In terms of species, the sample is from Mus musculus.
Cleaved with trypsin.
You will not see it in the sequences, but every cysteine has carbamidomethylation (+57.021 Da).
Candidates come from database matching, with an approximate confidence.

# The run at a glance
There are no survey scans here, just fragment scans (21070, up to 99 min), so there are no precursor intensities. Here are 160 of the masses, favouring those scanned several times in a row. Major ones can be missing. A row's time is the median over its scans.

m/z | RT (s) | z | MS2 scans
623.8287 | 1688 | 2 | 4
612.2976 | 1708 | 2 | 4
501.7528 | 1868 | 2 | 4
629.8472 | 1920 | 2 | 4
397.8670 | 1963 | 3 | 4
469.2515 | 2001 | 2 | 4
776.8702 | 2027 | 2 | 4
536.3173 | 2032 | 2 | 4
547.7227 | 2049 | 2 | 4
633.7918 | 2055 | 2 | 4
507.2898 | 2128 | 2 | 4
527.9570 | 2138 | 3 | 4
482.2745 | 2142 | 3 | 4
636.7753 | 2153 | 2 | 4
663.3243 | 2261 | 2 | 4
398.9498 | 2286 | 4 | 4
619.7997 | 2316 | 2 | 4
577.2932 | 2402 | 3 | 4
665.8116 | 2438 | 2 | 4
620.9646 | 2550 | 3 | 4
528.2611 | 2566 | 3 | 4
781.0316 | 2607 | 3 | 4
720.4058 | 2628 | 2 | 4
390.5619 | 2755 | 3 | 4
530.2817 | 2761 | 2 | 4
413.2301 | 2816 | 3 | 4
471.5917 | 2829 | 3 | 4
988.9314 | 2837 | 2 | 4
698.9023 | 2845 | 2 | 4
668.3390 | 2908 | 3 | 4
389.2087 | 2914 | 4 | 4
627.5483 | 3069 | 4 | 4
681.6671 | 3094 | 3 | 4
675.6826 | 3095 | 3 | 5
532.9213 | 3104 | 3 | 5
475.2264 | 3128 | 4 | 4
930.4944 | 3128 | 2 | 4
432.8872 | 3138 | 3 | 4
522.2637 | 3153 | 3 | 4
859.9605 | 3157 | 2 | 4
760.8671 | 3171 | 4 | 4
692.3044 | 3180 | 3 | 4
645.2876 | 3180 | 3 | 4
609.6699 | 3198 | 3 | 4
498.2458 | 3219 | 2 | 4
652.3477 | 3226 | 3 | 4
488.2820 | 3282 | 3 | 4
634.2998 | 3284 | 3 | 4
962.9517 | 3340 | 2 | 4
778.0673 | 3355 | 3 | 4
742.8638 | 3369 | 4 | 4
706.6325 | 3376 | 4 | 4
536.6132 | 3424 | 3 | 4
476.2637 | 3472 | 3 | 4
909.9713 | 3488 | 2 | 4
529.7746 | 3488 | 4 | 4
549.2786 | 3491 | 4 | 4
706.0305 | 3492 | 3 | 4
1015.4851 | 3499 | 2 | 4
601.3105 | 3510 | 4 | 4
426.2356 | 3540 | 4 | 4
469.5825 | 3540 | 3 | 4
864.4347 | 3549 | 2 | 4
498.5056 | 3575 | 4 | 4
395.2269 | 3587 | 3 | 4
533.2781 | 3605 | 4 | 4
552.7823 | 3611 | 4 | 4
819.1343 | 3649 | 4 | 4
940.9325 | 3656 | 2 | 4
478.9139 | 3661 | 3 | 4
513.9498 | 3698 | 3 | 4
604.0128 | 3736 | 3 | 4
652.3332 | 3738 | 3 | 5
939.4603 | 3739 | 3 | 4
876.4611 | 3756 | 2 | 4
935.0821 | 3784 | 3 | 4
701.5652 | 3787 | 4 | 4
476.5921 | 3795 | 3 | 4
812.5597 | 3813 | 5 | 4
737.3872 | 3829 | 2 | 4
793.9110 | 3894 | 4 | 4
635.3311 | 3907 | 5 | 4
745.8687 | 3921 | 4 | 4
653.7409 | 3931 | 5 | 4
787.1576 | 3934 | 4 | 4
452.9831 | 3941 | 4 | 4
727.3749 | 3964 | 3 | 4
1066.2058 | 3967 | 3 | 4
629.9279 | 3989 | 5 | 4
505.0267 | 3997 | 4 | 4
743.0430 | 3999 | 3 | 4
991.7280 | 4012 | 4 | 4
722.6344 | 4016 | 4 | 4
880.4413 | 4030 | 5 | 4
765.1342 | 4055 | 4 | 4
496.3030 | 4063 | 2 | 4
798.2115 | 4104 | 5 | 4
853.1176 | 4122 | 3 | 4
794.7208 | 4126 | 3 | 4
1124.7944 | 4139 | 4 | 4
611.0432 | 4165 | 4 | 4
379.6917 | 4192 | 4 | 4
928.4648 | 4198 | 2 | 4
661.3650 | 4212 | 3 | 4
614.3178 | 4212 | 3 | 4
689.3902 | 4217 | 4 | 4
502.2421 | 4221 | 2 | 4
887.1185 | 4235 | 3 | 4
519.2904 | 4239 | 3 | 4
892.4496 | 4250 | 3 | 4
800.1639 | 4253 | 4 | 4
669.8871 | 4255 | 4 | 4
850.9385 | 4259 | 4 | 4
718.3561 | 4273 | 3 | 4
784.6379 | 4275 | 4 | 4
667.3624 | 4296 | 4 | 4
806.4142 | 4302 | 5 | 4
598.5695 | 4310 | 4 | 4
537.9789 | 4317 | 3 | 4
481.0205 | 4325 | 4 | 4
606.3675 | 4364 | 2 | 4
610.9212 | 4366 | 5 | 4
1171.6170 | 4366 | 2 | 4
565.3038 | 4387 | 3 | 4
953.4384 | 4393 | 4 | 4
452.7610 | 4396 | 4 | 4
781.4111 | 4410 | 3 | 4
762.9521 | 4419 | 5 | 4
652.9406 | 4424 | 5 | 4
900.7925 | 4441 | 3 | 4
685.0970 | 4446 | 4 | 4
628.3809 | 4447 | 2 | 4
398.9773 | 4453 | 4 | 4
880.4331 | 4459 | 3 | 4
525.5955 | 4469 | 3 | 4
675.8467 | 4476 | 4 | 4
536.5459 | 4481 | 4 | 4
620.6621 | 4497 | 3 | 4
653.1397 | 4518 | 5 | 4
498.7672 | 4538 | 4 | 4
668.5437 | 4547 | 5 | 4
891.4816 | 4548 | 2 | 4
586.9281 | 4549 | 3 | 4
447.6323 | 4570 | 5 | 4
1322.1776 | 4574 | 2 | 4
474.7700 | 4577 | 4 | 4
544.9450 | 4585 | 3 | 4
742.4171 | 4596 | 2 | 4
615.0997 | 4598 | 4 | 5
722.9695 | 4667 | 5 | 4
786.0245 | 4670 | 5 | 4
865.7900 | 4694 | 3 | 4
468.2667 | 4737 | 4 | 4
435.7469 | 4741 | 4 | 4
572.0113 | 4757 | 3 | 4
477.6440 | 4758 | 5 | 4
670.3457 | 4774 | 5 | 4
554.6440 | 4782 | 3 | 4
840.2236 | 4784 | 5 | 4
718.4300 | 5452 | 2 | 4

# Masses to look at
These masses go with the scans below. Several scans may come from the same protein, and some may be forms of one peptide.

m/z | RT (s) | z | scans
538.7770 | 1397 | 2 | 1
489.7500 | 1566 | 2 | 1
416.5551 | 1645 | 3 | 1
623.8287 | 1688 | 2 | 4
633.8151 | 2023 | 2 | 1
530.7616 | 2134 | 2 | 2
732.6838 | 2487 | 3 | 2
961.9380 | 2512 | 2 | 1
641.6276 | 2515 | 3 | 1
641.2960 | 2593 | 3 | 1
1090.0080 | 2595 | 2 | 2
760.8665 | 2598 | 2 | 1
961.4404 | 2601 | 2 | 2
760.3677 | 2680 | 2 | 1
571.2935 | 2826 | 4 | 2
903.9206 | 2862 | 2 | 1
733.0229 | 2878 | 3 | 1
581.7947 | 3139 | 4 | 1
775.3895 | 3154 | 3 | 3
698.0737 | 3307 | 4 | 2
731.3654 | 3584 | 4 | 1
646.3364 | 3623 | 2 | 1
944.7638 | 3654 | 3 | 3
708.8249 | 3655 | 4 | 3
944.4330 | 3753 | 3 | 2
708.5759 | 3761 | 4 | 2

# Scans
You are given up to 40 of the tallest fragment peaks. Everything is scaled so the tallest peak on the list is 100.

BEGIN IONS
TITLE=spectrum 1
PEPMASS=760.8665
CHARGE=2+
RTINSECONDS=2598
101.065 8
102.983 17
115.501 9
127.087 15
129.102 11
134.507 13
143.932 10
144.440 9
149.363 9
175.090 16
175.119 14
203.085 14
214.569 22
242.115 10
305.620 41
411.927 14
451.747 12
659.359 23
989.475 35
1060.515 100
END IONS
Peak identities:
y1	175.119
y5	659.359
y8	989.475
y9	1060.515
b2	203.085
a2	175.090
Match: AMSK(ac)ANSEVAQWR via the M+1 peak, probability 90%

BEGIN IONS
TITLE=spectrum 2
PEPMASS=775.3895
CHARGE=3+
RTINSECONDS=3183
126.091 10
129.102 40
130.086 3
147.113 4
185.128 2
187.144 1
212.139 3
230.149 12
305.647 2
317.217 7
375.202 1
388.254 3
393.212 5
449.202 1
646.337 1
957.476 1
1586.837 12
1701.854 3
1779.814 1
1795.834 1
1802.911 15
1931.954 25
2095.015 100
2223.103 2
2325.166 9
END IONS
Peak identities:
y1	147.113
y2	317.217
y3	388.254
y5	646.337
y13	1586.837
y14	1701.854
y15	1802.911
y16	1931.954
y17	2095.015
y18	2223.103
b2	230.149
b3	393.212
y1-H2O	129.102
y1-NH3	130.086
y16-H2O^2	957.476
b2-H2O	212.139
b3-H2O	375.202
internal AI	185.128
K(ac)-NH3 immonium	126.091
Match: TKYETDAIQRTEELEEAK(ac)K, probability 99%

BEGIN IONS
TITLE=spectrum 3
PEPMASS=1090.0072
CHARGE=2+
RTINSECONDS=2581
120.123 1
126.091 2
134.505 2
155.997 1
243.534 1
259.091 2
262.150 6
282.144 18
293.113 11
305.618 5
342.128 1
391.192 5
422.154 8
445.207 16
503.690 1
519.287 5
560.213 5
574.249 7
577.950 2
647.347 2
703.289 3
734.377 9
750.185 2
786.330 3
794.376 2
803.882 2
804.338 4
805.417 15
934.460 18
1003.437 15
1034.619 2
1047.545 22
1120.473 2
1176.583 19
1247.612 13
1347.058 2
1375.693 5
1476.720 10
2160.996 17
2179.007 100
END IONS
Peak identities:
y2	262.150
y3	391.192
y4	519.287
y5	647.347
y6	734.377
y7	805.417
y8	934.460
y9	1047.545
y10	1176.583
y11	1247.612
y12	1375.693
y13	1476.720
b2	282.144
b3	445.207
b4	574.249
b5	703.289
b6	804.338
b8	1003.437
y14-H2O^2	794.376
b6-H2O	786.330
precursor	2179.007
internal EE	259.091
internal YE	293.113
internal YEE	422.154
K(ac)-NH3 immonium	126.091
Match: (pyro)-QK(ac)YEETQAELEASQKESR, probability 99%

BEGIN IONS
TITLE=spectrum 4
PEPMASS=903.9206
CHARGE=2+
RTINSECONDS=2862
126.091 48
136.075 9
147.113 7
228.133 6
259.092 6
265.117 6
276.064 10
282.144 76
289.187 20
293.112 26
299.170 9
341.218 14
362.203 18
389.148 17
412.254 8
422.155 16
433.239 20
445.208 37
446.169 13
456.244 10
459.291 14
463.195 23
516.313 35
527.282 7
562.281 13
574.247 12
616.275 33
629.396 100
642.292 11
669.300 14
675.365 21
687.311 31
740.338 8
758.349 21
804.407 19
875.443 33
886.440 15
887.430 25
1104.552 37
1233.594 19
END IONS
Relative to scan 3, this peptide measures about 372.17 Da lighter. Recurring here: scan 3's b2, b3 and b4. Shifted by that mass: that scan's y4 to 147.113 (y1 here), y6 to 362.203 (y3 here), y7 to 433.239 (y4 here), y8 to 562.281 (y5 here), y9 to 675.365 (y6 here).
Peak identities:
y1	147.113
y3	362.203
y4	433.239
y5	562.281
y6	675.365
y7	804.407
y8	875.443
y10	1104.552
y11	1233.594
b2	282.144
b3	445.208
b4	574.247
b2-NH3	265.117
internal YEE	422.155
K(ac)-NH3 immonium	126.091
Y immonium	136.075
Match: (pyro)-QK(ac)YEETQAELEASQK, probability 99%

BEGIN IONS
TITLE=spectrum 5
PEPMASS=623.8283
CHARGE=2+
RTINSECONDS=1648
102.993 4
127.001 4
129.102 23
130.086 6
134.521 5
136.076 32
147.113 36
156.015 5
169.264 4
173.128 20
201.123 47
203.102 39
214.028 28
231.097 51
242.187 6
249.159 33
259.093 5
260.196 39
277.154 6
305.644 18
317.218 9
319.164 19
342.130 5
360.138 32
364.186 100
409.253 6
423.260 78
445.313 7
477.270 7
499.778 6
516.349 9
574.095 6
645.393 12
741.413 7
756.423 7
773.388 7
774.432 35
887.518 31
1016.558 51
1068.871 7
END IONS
Peak identities:
y1	147.113
y2	317.218
y3	445.313
y4	516.349
y5	645.393
y6	774.432
y7	887.518
y8	1016.558
b2	231.097
b3	360.138
y1-H2O	129.102
y1-NH3	130.086
y6-H2O	756.423
y8-H2O^2	499.778
b3-H2O	342.130
a2	203.102
Match: TEELEEAKK(ac)K, probability 95%; alternatively TEELEEAK(ac)KK, probability 5%

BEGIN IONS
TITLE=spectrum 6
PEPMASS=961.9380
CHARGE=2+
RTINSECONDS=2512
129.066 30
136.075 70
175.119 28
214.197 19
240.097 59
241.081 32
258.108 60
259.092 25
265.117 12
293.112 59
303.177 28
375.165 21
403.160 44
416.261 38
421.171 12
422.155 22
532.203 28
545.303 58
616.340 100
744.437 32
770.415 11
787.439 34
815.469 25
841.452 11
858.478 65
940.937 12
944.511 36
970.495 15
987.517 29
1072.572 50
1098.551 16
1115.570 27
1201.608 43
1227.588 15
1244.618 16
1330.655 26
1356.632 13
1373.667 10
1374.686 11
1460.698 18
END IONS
Peak identities:
y1	175.119
y2	303.177
y3	416.261
y4	545.303
y5	616.340
y6	787.439
y7	858.478
y8	987.517
y9	1115.570
y10	1244.618
y11	1373.667
b2	258.108
b3	421.171
y6-NH3	770.415
y7-NH3	841.452
y8-NH3	970.495
y9-NH3	1098.551
y10-NH3	1227.588
y11-NH3	1356.632
b2-H2O	240.097
b2-NH3	241.081
b3-H2O	403.160
b4-H2O	532.203
internal EE	259.092
internal YE-CO	265.117
internal YE	293.112
internal YEE	422.155
Y immonium	136.075
Match: EQYEEEQEAK(carb)AELQR, probability 90%

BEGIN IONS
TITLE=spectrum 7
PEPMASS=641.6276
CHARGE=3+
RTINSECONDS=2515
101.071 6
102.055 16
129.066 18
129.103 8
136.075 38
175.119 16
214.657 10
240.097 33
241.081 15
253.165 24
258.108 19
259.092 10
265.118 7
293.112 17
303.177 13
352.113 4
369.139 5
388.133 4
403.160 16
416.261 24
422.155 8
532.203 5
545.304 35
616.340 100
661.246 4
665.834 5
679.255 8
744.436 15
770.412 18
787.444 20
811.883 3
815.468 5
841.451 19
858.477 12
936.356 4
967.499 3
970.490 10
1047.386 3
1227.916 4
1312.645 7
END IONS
Same neutral mass as scan 6, in a different charge state and at about the same time. Recurring here: that scan's b2, y1, y2, y3, y4, y5, y6 and y7.
Peak identities:
y1	175.119
y2	303.177
y3	416.261
y4	545.304
y5	616.340
y6	787.444
y7	858.477
b2	258.108
b5	679.255
b7	936.356
y6-NH3	770.412
y7-NH3	841.451
y8-NH3	970.490
b2-H2O	240.097
b2-NH3	241.081
b3-H2O	403.160
b4-H2O	532.203
b5-H2O	661.246
b8-H2O	1047.386
a1	102.055
internal EE	259.092
internal YE-CO	265.118
internal YE	293.112
internal EEE	388.133
internal YEE	422.155
Q immonium	101.071
Y immonium	136.075
Match: EQYEEEQEAK(carb)AELQR, probability 90%

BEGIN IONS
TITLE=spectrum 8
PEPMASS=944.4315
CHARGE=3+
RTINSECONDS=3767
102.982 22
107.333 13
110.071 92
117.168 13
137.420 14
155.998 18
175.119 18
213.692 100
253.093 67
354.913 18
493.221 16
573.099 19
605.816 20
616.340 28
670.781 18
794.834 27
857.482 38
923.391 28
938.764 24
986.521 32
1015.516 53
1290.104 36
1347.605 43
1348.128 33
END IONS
Peak identities:
y1	175.119
y5	616.340
y7	857.482
y8	986.521
y20^2	1290.104
y21^2	1347.605
b2	253.093
b12^2	794.834
b14^2	923.391
precursor-NH3^3	938.764
H immonium	110.071
Match: HDCDLLREQYEEEQEAK(ac)AELQR, probability 90%

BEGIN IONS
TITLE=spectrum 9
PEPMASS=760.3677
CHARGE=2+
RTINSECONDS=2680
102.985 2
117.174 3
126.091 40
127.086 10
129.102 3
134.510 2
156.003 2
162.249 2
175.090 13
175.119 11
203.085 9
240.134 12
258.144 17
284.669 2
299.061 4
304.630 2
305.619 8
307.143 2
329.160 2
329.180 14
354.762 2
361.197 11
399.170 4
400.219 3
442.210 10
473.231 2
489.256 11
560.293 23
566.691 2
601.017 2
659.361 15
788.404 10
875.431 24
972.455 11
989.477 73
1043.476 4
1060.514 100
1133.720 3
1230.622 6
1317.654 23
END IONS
Peak identities:
y1	175.119
y2	361.197
y3	489.256
y4	560.293
y5	659.361
y6	788.404
y7	875.431
y8	989.477
y9	1060.514
y10	1230.622
y11	1317.654
b2	203.085
y8-NH3	972.455
b4-H2O	442.210
a2	175.090
internal SK(ac)-H2O	240.134
internal SK(ac)	258.144
internal SK(ac)A	329.180
K(ac)-NH3 immonium	126.091
Match: AMSK(ac)ANSEVAQWR, probability 99%

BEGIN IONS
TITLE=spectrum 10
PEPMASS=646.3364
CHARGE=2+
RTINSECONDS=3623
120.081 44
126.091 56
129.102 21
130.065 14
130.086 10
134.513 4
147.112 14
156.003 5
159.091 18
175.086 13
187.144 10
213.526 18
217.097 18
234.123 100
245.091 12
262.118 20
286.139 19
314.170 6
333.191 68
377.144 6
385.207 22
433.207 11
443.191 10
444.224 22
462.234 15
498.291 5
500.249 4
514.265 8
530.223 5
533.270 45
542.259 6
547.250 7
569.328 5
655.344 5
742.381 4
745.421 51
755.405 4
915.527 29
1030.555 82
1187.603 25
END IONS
Peak identities:
y1	147.112
y2	333.191
y3	462.234
y4	533.270
y6	745.421
y7	915.527
y8	1030.555
b2	262.118
b3	377.144
b4	547.250
y1-H2O	129.102
y1-NH3	130.086
y3-H2O	444.224
b2-NH3	245.091
b4-NH3	530.223
b6-NH3	742.381
a2	234.123
internal DK(ac)	286.139
internal LAE	314.170
internal DK(ac)V	385.207
internal FDK(ac)	433.207
internal DK(ac)VL	498.291
internal LAEW	500.249
F immonium	120.081
K(ac)-NH3 immonium	126.091
W immonium	159.091
Match: NFDK(ac)VLAEWK, probability 99%

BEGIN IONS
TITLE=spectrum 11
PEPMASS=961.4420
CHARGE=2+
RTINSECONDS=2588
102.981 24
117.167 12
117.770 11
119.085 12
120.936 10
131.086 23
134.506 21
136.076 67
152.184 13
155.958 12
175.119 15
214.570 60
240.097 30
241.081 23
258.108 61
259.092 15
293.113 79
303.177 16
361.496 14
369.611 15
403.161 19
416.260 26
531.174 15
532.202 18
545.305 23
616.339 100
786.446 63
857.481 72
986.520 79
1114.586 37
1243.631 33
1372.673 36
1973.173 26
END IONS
Against scan 8, this peptide measures about 909.40 Da lighter. Recurring here: that scan's y1, y5, y7 and y8.
Peak identities:
y1	175.119
y2	303.177
y3	416.260
y4	545.305
y5	616.339
y6	786.446
y7	857.481
y8	986.520
y9	1114.586
y10	1243.631
y11	1372.673
b2	258.108
b2-H2O	240.097
b2-NH3	241.081
b3-H2O	403.161
b4-H2O	532.202
internal EE	259.092
internal YE	293.113
Y immonium	136.076
Match: EQYEEEQEAK(ac)AELQR, probability 99%

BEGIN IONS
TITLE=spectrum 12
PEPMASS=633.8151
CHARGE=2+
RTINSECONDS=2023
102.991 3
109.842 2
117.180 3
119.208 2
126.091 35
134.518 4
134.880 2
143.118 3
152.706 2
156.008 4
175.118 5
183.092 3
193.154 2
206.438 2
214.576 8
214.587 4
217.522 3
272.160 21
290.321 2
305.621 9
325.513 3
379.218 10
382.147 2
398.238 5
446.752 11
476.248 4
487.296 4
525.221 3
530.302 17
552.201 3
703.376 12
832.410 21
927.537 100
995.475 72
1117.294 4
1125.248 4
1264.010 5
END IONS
Peak identities:
y1	175.118
y4	487.296
y6	703.376
y7	832.410
y8	995.475
b2	272.160
K(ac)-NH3 immonium	126.091
K(ac) immonium	143.118
Match: TK(ac)YETDAIQR, probability 90%

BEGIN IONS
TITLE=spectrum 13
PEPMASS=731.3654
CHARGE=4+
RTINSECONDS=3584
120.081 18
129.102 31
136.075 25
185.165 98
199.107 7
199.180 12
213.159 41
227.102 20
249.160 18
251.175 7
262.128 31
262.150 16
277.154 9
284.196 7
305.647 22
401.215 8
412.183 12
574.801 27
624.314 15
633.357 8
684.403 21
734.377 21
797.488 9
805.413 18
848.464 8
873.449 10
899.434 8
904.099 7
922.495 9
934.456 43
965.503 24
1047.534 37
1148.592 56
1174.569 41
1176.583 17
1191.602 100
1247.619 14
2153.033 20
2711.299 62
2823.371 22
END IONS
Peak identities:
y2	262.150
y6	734.377
y7	805.413
y8	934.456
y9	1047.534
y10	1176.583
y11	1247.619
y11^2	624.314
y22^3	904.099
y23	2823.371
b2	213.159
b3	284.196
a2	185.165
Y immonium	136.075
Match: VLAEWK(ac)QKYEETQAELEASQKESR, probability 50%; alternatively VLAEWKQK(ac)YEETQAELEASQKESR, probability 40%

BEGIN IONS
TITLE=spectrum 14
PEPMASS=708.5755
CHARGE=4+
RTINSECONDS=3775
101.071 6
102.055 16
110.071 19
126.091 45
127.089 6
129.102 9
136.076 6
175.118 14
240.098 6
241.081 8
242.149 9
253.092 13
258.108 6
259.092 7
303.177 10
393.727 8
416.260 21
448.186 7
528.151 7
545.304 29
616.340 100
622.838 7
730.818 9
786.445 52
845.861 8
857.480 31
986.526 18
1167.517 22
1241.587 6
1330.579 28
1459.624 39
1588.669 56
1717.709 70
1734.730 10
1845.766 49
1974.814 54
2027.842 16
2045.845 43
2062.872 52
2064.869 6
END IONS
Same neutral mass as scan 8, in a different charge state and at about the same time. Shared peaks include scan 8's b2, y1, y5, y7 and y8.
Peak identities:
y1	175.118
y2	303.177
y3	416.260
y4	545.304
y5	616.340
y6	786.445
y6^2	393.727
y7	857.480
y8	986.526
b2	253.092
b4	528.151
b9	1167.517
b10	1330.579
b11	1459.624
b12	1588.669
b13	1717.709
b14	1845.766
b15	1974.814
b16	2045.845
b16-H2O	2027.842
internal EQ-H2O	240.098
internal EE-H2O	241.081
internal AK(ac)	242.149
internal EQ	258.108
internal EE	259.092
Q immonium	101.071
E immonium	102.055
H immonium	110.071
K(ac)-NH3 immonium	126.091
Y immonium	136.076
Match: HDCDLLREQYEEEQEAK(ac)AELQR, probability 99%

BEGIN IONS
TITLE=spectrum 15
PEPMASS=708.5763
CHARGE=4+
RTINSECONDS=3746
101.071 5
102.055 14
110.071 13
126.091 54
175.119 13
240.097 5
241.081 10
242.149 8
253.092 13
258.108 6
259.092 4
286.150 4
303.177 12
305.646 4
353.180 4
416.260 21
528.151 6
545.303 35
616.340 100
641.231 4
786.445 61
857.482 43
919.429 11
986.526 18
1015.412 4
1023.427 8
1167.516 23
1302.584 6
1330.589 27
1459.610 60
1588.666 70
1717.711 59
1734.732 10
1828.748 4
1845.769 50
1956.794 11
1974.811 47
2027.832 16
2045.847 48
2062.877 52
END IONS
Same precursor as scan 14 and at about the same time. The peaks in common include scan 14's y1, y2, y3, y4, y5, y6, y7 and y8.
Peak identities:
y1	175.119
y2	303.177
y3	416.260
y4	545.303
y5	616.340
y6	786.445
y7	857.482
y8	986.526
b2	253.092
b4	528.151
b5	641.231
b9	1167.516
b10	1330.589
b12	1588.666
b13	1717.711
b14	1845.769
b15	1974.811
b16	2045.847
b16^2	1023.427
y2-NH3	286.150
b14-NH3	1828.748
b15-H2O	1956.794
b16-H2O	2027.832
a10	1302.584
internal EQ-H2O	240.097
internal EE-H2O	241.081
internal AK(ac)	242.149
internal EQ	258.108
internal EE	259.092
Q immonium	101.071
E immonium	102.055
H immonium	110.071
K(ac)-NH3 immonium	126.091
Match: HDCDLLREQYEEEQEAK(ac)AELQR, probability 99%

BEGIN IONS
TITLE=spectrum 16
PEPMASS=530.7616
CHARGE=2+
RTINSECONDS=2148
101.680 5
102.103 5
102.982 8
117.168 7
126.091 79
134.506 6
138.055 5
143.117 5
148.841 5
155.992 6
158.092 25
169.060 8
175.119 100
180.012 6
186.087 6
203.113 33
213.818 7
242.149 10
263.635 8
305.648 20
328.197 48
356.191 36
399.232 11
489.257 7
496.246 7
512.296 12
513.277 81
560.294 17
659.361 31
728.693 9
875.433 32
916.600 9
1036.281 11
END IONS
Against scan 9, the neutral mass is about 459.21 Da lighter. The peaks in common include scan 9's y1, y3, y4, y5 and y7.
Peak identities:
y1	175.119
y3	489.257
y4	560.294
y5	659.361
y7	875.433
b2	186.087
b2-NH3	169.060
a2	158.092
Match: ANSEVAQWR, probability 99%

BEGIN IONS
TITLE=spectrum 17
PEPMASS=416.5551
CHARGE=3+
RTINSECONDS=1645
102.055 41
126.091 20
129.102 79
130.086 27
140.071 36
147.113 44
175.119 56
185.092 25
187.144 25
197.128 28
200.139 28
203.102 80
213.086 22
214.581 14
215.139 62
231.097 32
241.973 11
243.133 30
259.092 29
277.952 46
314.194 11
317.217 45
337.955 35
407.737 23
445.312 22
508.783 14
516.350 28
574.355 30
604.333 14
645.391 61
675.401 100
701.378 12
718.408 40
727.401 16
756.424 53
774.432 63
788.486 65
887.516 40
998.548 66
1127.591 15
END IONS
Peak identities:
y1	147.113
y2	317.217
y3	445.312
y4	516.350
y5	645.391
y6	774.432
y7	887.516
y8^2	508.783
b2	231.097
y1-H2O	129.102
y1-NH3	130.086
y5-H2O^2	314.194
y6-H2O	756.424
y8-H2O	998.548
y9-H2O	1127.591
b2-H2O	213.086
a2	203.102
internal AK	200.139
internal EL-CO	215.139
internal EL	243.133
internal EE	259.092
E immonium	102.055
K(ac)-NH3 immonium	126.091
Match: TEELEEAKK(ac)K via the M+1 peak, probability 95%

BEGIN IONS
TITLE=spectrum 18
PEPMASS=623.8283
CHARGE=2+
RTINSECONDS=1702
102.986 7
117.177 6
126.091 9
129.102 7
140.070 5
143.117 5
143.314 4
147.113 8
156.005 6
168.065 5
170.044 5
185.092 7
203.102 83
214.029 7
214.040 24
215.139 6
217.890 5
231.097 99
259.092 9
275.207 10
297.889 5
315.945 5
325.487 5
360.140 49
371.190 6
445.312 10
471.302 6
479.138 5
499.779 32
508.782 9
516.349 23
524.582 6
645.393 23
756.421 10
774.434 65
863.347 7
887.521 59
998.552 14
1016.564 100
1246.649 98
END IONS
The same precursor as scan 5. A modification may sit on another residue here, which would move the fragments between the two sites. Recurring here: that scan's b3, y1, y3, y4, y5, y6, y7 and y8.
Peak identities:
y1	147.113
y2	275.207
y3	445.312
y4	516.349
y5	645.393
y6	774.434
y7	887.521
y8	1016.564
y8^2	508.782
b2	231.097
b3	360.140
y1-H2O	129.102
y6-H2O	756.421
y8-H2O	998.552
y8-H2O^2	499.779
a2	203.102
precursor	1246.649
internal EE	259.092
internal EAK(ac)	371.190
K(ac)-NH3 immonium	126.091
K(ac) immonium	143.117
Match: TEELEEAK(ac)KK, probability 95%

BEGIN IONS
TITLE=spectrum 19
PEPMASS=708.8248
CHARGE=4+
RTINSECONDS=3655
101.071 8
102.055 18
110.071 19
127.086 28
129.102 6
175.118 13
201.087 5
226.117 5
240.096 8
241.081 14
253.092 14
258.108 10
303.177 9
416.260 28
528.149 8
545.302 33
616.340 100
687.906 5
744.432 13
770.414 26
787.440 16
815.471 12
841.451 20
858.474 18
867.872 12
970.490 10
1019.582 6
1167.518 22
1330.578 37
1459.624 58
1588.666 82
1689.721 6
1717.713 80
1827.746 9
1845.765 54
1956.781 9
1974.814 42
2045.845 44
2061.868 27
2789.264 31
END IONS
Compared with scan 6, the neutral mass is about 909.41 Da heavier. Shared peaks include that scan's y1, y2, y3, y4, y5, y6 and y7. Moved by the same mass: scan 6's b2 to 1167.518 (b9 here), b3 to 1330.578 (b10 here).
Peak identities:
y1	175.118
y2	303.177
y3	416.260
y4	545.302
y5	616.340
y6	787.440
y7	858.474
b2	253.092
b4	528.149
b9	1167.518
b10	1330.578
b11	1459.624
b12	1588.666
b13	1717.713
b14	1845.765
b15	1974.814
b16	2045.845
y6-NH3	770.414
y7-NH3	841.451
y8-NH3	970.490
b14-H2O	1827.746
b15-H2O	1956.781
a13	1689.721
internal EA	201.087
internal EQ-H2O	240.096
internal EQ	258.108
Q immonium	101.071
E immonium	102.055
H immonium	110.071
Match: HDCDLLREQYEEEQEAK(carb)AELQR, probability 90%

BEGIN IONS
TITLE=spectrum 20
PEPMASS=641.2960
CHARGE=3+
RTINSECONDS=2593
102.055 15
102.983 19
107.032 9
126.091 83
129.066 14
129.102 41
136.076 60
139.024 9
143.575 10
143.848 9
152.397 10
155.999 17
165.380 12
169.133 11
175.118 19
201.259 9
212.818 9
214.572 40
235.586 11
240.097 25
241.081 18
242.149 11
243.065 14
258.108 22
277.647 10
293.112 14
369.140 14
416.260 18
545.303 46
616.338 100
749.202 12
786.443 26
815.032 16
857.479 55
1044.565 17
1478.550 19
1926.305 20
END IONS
The same neutral mass as scan 11, in a different charge state and at about the same time. The peaks in common include scan 11's b2, y1, y3, y4, y5, y6 and y7.
Peak identities:
y1	175.118
y3	416.260
y4	545.303
y5	616.338
y6	786.443
y7	857.479
b2	258.108
b2-H2O	240.097
b2-NH3	241.081
a1	102.055
internal AK(ac)	242.149
internal YE	293.112
K(ac)-NH3 immonium	126.091
Y immonium	136.076
Match: EQYEEEQEAK(ac)AELQR, probability 99%

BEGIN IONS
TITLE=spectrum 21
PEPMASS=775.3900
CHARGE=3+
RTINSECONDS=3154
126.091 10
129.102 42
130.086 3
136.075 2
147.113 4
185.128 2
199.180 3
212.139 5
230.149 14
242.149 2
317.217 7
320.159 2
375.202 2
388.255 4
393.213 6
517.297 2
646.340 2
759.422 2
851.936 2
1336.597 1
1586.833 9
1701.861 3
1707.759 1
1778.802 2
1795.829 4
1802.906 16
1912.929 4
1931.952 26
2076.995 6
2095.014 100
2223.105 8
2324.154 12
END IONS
The same precursor as scan 2 and at about the same time. Shared peaks include that scan's y3, y5, y13, y14, y15, y16, y17 and y18.
Peak identities:
y1	147.113
y2	317.217
y3	388.255
y4	517.297
y5	646.340
y6	759.422
y13	1586.833
y14	1701.861
y15	1802.906
y16	1931.952
y17	2095.014
y18	2223.105
b2	230.149
b3	393.213
y1-H2O	129.102
y1-NH3	130.086
y17-H2O	2076.995
b2-H2O	212.139
b3-H2O	375.202
precursor	2324.154
internal AI	185.128
internal IQ	242.149
K(ac)-NH3 immonium	126.091
Y immonium	136.075
Match: TKYETDAIQRTEELEEAK(ac)K, probability 99%

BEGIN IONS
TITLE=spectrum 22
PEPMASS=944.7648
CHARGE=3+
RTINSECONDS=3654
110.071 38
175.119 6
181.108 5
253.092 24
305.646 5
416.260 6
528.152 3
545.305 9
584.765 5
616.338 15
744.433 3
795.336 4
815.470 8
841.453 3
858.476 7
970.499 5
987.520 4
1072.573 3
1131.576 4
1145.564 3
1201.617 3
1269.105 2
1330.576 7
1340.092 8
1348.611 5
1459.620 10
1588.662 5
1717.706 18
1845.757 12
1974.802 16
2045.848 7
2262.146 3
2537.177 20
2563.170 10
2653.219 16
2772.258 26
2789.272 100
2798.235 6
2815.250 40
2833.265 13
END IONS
The same neutral mass as scan 19, at another charge and at about the same time. Recurring here: that scan's b14, b15, b16, y1, y3, y4, y5 and y7.
Peak identities:
y1	175.119
y3	416.260
y4	545.305
y5	616.338
y7	858.476
y8	987.520
b2	253.092
b4	528.152
b10	1330.576
b11	1459.620
b12	1588.662
b13	1717.706
b14	1845.757
b15	1974.802
b16	2045.848
y7-NH3	841.453
y8-NH3	970.499
y20-NH3	2563.170
H immonium	110.071
Match: HDCDLLREQYEEEQEAK(carb)AELQR, probability 85%

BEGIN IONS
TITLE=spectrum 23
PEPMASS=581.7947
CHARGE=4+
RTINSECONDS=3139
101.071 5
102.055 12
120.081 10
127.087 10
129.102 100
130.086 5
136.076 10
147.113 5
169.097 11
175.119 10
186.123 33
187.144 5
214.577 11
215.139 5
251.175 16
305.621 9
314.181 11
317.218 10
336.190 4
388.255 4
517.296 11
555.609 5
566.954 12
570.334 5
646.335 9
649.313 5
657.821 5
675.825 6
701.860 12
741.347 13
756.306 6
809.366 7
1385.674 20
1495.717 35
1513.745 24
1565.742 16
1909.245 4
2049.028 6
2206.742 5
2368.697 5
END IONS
Same neutral mass as scan 21, in a different charge state and at about the same time. Shared peaks include scan 21's y1, y2, y3, y4 and y5.
Peak identities:
y1	147.113
y2	317.218
y3	388.255
y4	517.296
y5	646.335
y11^2	701.860
b7	809.366
b13	1565.742
y1-H2O	129.102
y1-NH3	130.086
Q immonium	101.071
E immonium	102.055
Y immonium	136.076
Match: TKYETDAIQRTEELEEAK(ac)K, probability 90%

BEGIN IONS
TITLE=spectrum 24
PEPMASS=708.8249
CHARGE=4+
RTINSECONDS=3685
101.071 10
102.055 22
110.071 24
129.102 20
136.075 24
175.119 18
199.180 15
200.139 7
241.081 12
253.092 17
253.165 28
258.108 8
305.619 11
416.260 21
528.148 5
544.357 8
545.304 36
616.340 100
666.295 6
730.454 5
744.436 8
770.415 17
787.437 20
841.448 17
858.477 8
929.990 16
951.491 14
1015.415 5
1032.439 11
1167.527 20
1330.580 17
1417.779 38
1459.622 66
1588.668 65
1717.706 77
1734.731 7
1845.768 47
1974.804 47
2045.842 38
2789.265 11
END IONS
Same precursor as scan 19 and at about the same time. The peaks in common include that scan's b15, b16, y1, y3, y4, y5, y6 and y7.
Peak identities:
y1	175.119
y3	416.260
y4	545.304
y5	616.340
y6	787.437
y7	858.477
b2	253.092
b4	528.148
b9	1167.527
b10	1330.580
b11	1459.622
b12	1588.668
b13	1717.706
b14	1845.768
b15	1974.804
b16	2045.842
y6-NH3	770.415
y7-NH3	841.448
internal EQ	258.108
Q immonium	101.071
E immonium	102.055
H immonium	110.071
Y immonium	136.075
Match: HDCDLLREQYEEEQEAK(carb)AELQR, probability 90%

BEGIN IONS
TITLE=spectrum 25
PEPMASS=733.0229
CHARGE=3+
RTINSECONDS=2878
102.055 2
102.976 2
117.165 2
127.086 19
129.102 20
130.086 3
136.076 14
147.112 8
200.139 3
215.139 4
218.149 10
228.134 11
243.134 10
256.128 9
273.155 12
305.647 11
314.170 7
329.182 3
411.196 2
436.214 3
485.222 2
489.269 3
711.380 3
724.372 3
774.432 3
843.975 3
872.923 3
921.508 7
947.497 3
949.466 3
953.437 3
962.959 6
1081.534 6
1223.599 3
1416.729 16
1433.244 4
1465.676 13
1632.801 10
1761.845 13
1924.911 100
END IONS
Peak identities:
y1	147.112
y2	218.149
y12	1416.729
y14	1632.801
y15	1761.845
y16	1924.911
y16^2	962.959
y1-H2O	129.102
y1-NH3	130.086
y2-H2O	200.139
y3-H2O	329.182
internal EL-CO	215.139
internal EL	243.134
E immonium	102.055
Y immonium	136.076
Match: TK(ac)YETDAIQRTEELEEAK via the M+1 peak, probability 90%

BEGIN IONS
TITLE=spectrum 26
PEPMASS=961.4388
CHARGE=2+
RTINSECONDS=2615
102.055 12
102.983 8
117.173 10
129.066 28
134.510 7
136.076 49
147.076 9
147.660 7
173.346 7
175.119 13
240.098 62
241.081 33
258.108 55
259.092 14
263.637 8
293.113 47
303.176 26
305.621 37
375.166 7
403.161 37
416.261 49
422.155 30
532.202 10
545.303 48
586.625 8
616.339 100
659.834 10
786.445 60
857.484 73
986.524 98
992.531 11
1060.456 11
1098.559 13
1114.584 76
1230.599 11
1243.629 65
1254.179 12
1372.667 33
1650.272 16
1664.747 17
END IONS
The same neutral mass as scan 20, in a different charge state and at about the same time. Recurring here: scan 20's b2, y1, y3, y4, y5, y6 and y7.
Peak identities:
y1	175.119
y2	303.176
y3	416.261
y4	545.303
y5	616.339
y6	786.445
y7	857.484
y8	986.524
y9	1114.584
y10	1243.629
y11	1372.667
b2	258.108
b2-H2O	240.098
b2-NH3	241.081
b3-H2O	403.161
b4-H2O	532.202
a1	102.055
internal EE	259.092
internal YE	293.113
internal YEE	422.155
Y immonium	136.076
Match: EQYEEEQEAK(ac)AELQR, probability 99%

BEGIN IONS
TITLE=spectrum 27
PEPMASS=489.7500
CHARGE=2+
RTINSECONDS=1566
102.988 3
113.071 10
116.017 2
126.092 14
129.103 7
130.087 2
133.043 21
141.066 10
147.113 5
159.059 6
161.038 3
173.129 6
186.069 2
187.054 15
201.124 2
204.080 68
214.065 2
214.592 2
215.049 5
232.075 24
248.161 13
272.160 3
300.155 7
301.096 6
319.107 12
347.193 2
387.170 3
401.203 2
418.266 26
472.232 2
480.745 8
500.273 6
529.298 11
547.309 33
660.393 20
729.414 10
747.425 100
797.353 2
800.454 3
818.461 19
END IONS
Peak identities:
y1	147.113
y2	248.161
y3	418.266
y4	547.309
y5	660.393
y6	747.425
y7	818.461
b2	232.075
b3	319.107
y1-H2O	129.103
y1-NH3	130.087
y4-H2O	529.298
y6-H2O	729.414
y7-H2O	800.454
b2-H2O	214.065
b3-H2O	301.096
a1	133.043
a2	204.080
precursor-H2O^2	480.745
internal SL-CO	173.129
internal SL	201.124
internal K(ac)T	272.160
internal EK(ac)	300.155
internal EK(ac)T	401.203
internal SLEK(ac)	500.273
K(ac)-NH3 immonium	126.092
Match: CASLEK(ac)TK, probability 99%

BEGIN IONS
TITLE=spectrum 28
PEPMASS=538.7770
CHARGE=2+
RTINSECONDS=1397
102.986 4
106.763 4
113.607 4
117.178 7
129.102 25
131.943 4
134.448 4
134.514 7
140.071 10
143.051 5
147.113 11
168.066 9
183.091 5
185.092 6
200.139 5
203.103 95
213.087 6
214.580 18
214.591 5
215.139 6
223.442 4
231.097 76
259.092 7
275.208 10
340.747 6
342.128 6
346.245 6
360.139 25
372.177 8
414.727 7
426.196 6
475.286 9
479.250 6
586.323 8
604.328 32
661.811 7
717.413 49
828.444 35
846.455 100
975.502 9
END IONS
Relative to scan 5, this peptide measures about 170.10 Da lighter. Shared peaks include scan 5's b2, b3 and y1. Moved by the same mass: that scan's y3 to 275.208 (y2 here), y4 to 346.245 (y3 here), y5 to 475.286 (y4 here), y6 to 604.328 (y5 here), y7 to 717.413 (y6 here).
Peak identities:
y1	147.113
y2	275.208
y3	346.245
y4	475.286
y5	604.328
y6	717.413
y7	846.455
y8	975.502
b2	231.097
b3	360.139
y1-H2O	129.102
y5-H2O	586.323
y7-H2O	828.444
y7-H2O^2	414.727
y8-H2O^2	479.250
b2-H2O	213.087
b3-H2O	342.128
a2	203.103
internal AK	200.139
internal EE	259.092
internal EEL	372.177
Match: TEELEEAKK, probability 99%

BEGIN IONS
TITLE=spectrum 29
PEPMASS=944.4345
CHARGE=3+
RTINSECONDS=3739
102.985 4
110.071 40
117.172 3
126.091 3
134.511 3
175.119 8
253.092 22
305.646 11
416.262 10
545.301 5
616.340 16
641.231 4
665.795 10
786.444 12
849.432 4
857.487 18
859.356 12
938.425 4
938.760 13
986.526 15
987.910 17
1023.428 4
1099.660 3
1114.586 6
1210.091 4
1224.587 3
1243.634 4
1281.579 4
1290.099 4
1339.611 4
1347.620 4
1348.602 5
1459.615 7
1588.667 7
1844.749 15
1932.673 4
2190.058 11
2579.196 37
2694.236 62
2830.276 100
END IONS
The same neutral mass as scan 15, in a different charge state and at about the same time. Shared peaks include scan 15's b16^2, y1, y3, y4, y5, y6, y7 and y8.
Peak identities:
y1	175.119
y3	416.262
y4	545.301
y5	616.340
y6	786.444
y7	857.487
y8	986.526
y9	1114.586
y10	1243.634
y19^2	1210.091
y20	2579.196
y20^2	1290.099
y21	2694.236
y21^2	1347.620
b2	253.092
b5	641.231
b10^2	665.795
b11	1459.615
b12	1588.667
b13^2	859.356
b15^2	987.910
b16^2	1023.428
y20-NH3^2	1281.579
precursor-H2O^3	938.425
precursor-NH3^3	938.760
H immonium	110.071
K(ac)-NH3 immonium	126.091
Match: HDCDLLREQYEEEQEAK(ac)AELQR, probability 99%

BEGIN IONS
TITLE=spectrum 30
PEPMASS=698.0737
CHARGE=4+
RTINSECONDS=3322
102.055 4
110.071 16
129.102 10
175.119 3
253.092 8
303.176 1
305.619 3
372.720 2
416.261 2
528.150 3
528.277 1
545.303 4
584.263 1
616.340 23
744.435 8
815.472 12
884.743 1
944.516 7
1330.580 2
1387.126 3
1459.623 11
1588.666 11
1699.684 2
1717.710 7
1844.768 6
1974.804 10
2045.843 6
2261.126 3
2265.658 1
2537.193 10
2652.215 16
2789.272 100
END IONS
Relative to scan 8, this peptide measures about 42.01 Da lighter. The peaks in common include scan 8's b2, y1 and y5. Shifted by that mass: scan 8's y7 to 815.472, y8 to 944.516.
Peak identities:
y1	175.119
y2	303.176
y3	416.261
y4	545.303
y5	616.340
y6	744.435
y6^2	372.720
y7	815.472
y8	944.516
y20	2537.193
y21	2652.215
y21^3	884.743
b2	253.092
b4	528.150
b9^2	584.263
b10	1330.580
b11	1459.623
b12	1588.666
b13	1717.710
b15	1974.804
b16	2045.843
y4-NH3	528.277
b13-H2O	1699.684
precursor	2789.272
E immonium	102.055
H immonium	110.071
Match: HDCDLLREQYEEEQEAKAELQR, probability 99%

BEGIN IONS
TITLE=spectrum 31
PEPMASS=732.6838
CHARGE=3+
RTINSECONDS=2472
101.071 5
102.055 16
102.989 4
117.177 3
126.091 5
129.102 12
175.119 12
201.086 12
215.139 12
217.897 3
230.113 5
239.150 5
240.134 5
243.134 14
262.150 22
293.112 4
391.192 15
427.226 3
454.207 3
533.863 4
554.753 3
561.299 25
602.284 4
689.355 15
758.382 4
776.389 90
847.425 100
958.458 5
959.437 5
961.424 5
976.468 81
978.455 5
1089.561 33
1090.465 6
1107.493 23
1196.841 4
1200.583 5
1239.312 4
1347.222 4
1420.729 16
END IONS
Peak identities:
y1	175.119
y2	262.150
y3	391.192
y4	561.299
y5	689.355
y6	776.389
y7	847.425
y8	976.468
y9	1089.561
b7^2	454.207
b8	978.455
b9	1107.493
y6-H2O	758.382
y8-H2O	958.458
y8-NH3	959.437
y10-H2O	1200.583
b2-H2O	239.150
b2-NH3	240.134
b8-NH3	961.424
b9-NH3	1090.465
b10-NH3^2	602.284
a1	101.071
internal AE	201.086
internal EL-CO	215.139
internal TQ	230.113
internal EL	243.134
internal YE	293.112
E immonium	102.055
K(ac)-NH3 immonium	126.091
Match: QKYEETQAELEASQK(ac)ESR, probability 99%

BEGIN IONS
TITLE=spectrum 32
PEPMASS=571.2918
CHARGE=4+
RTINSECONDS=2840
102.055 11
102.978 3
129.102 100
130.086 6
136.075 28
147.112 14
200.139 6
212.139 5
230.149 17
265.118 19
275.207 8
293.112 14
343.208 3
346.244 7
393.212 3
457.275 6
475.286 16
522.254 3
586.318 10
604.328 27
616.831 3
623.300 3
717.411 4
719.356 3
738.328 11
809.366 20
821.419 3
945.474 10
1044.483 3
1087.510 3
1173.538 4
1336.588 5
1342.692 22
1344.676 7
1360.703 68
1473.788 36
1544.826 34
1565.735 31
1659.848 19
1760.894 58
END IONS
Relative to scan 2, the neutral mass is about 42.01 Da lighter. Shared peaks include that scan's b2, b3 and y1. Moved by the same mass: that scan's y2 to 275.207, y3 to 346.244, y5 to 604.328, y13 to 1544.826, y14 to 1659.848.
Peak identities:
y1	147.112
y2	275.207
y3	346.244
y4	475.286
y5	604.328
y6	717.411
y10^2	616.831
y11	1360.703
y12	1473.788
y13	1544.826
y14	1659.848
y15	1760.894
y16^2	945.474
b2	230.149
b3	393.212
b4	522.254
b5	623.300
b6	738.328
b7	809.366
b13	1565.735
y1-H2O	129.102
y1-NH3	130.086
y4-H2O	457.275
y5-H2O	586.318
y11-H2O	1342.692
y14-H2O^2	821.419
b2-H2O	212.139
internal AK	200.139
internal YE-CO	265.118
internal YE	293.112
E immonium	102.055
Y immonium	136.075
Match: TKYETDAIQRTEELEEAKK, probability 99%

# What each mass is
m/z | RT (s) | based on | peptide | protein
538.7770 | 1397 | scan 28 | TEELEEAKK | Myh4 (or a close relative)
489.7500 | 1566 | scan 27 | CASLEK(ac)TK | Myh4 (or a close relative)
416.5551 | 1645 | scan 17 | TEELEEAKK(ac)K via the M+1 peak | Myh4 (or a close relative)
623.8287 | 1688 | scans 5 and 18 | TEELEEAK(ac)KK | Myh4 (or a close relative)
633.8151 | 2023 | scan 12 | TK(ac)YETDAIQR | Myh4 (or a close relative)
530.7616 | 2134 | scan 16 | ANSEVAQWR | Myh4 (or a close relative)
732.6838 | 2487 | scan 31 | QKYEETQAELEASQK(ac)ESR | Myh4
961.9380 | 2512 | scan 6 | EQYEEEQEAK(carb)AELQR | Myh4 (or a close relative)
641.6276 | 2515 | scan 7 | EQYEEEQEAK(carb)AELQR | Myh4 (or a close relative)
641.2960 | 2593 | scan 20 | EQYEEEQEAK(ac)AELQR | Myh4 (or a close relative)
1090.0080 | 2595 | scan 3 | (pyro)-QK(ac)YEETQAELEASQKESR | Myh4
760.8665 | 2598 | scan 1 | AMSK(ac)ANSEVAQWR via the M+1 peak | Myh4 (or a close relative)
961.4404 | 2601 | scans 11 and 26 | EQYEEEQEAK(ac)AELQR | Myh4 (or a close relative)
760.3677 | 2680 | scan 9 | AMSK(ac)ANSEVAQWR | Myh4 (or a close relative)
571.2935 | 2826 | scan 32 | TKYETDAIQRTEELEEAKK | Myh4 (or a close relative)
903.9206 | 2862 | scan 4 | (pyro)-QK(ac)YEETQAELEASQK | Myh4
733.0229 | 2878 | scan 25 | TK(ac)YETDAIQRTEELEEAK via the M+1 peak | Myh4 (or a close relative)
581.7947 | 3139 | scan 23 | TKYETDAIQRTEELEEAK(ac)K | Myh4 (or a close relative)
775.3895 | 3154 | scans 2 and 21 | TKYETDAIQRTEELEEAK(ac)K | Myh4 (or a close relative)
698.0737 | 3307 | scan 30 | HDCDLLREQYEEEQEAKAELQR | Myh4 (or a close relative)
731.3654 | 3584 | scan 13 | VLAEWK(ac)QKYEETQAELEASQKESR (site uncertain) | Myh4
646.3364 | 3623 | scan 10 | NFDK(ac)VLAEWK | Myh4 (or a close relative)
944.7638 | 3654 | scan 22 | HDCDLLREQYEEEQEAK(carb)AELQR | Myh4 (or a close relative)
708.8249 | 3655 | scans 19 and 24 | HDCDLLREQYEEEQEAK(carb)AELQR | Myh4 (or a close relative)
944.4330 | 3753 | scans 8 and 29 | HDCDLLREQYEEEQEAK(ac)AELQR | Myh4 (or a close relative)
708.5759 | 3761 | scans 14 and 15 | HDCDLLREQYEEEQEAK(ac)AELQR | Myh4 (or a close relative)

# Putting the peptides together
- Scans 1, 2, 3, 4, 5, 6, 7, 8, 9, 10, 11, 12, 13, 14, 15, 16, 17, 18, 19, 20, 21, 22, 23, 24, 25, 26, 27, 28, 29, 30, 31 and 32: 14 peptides of Myosin-4 (Myh4, Q5SX39). These scans cover residues 1342-1396, 1415-1422 and 1452-1479 of its 1939 residues. 11 of the peptides could also come from a close relative.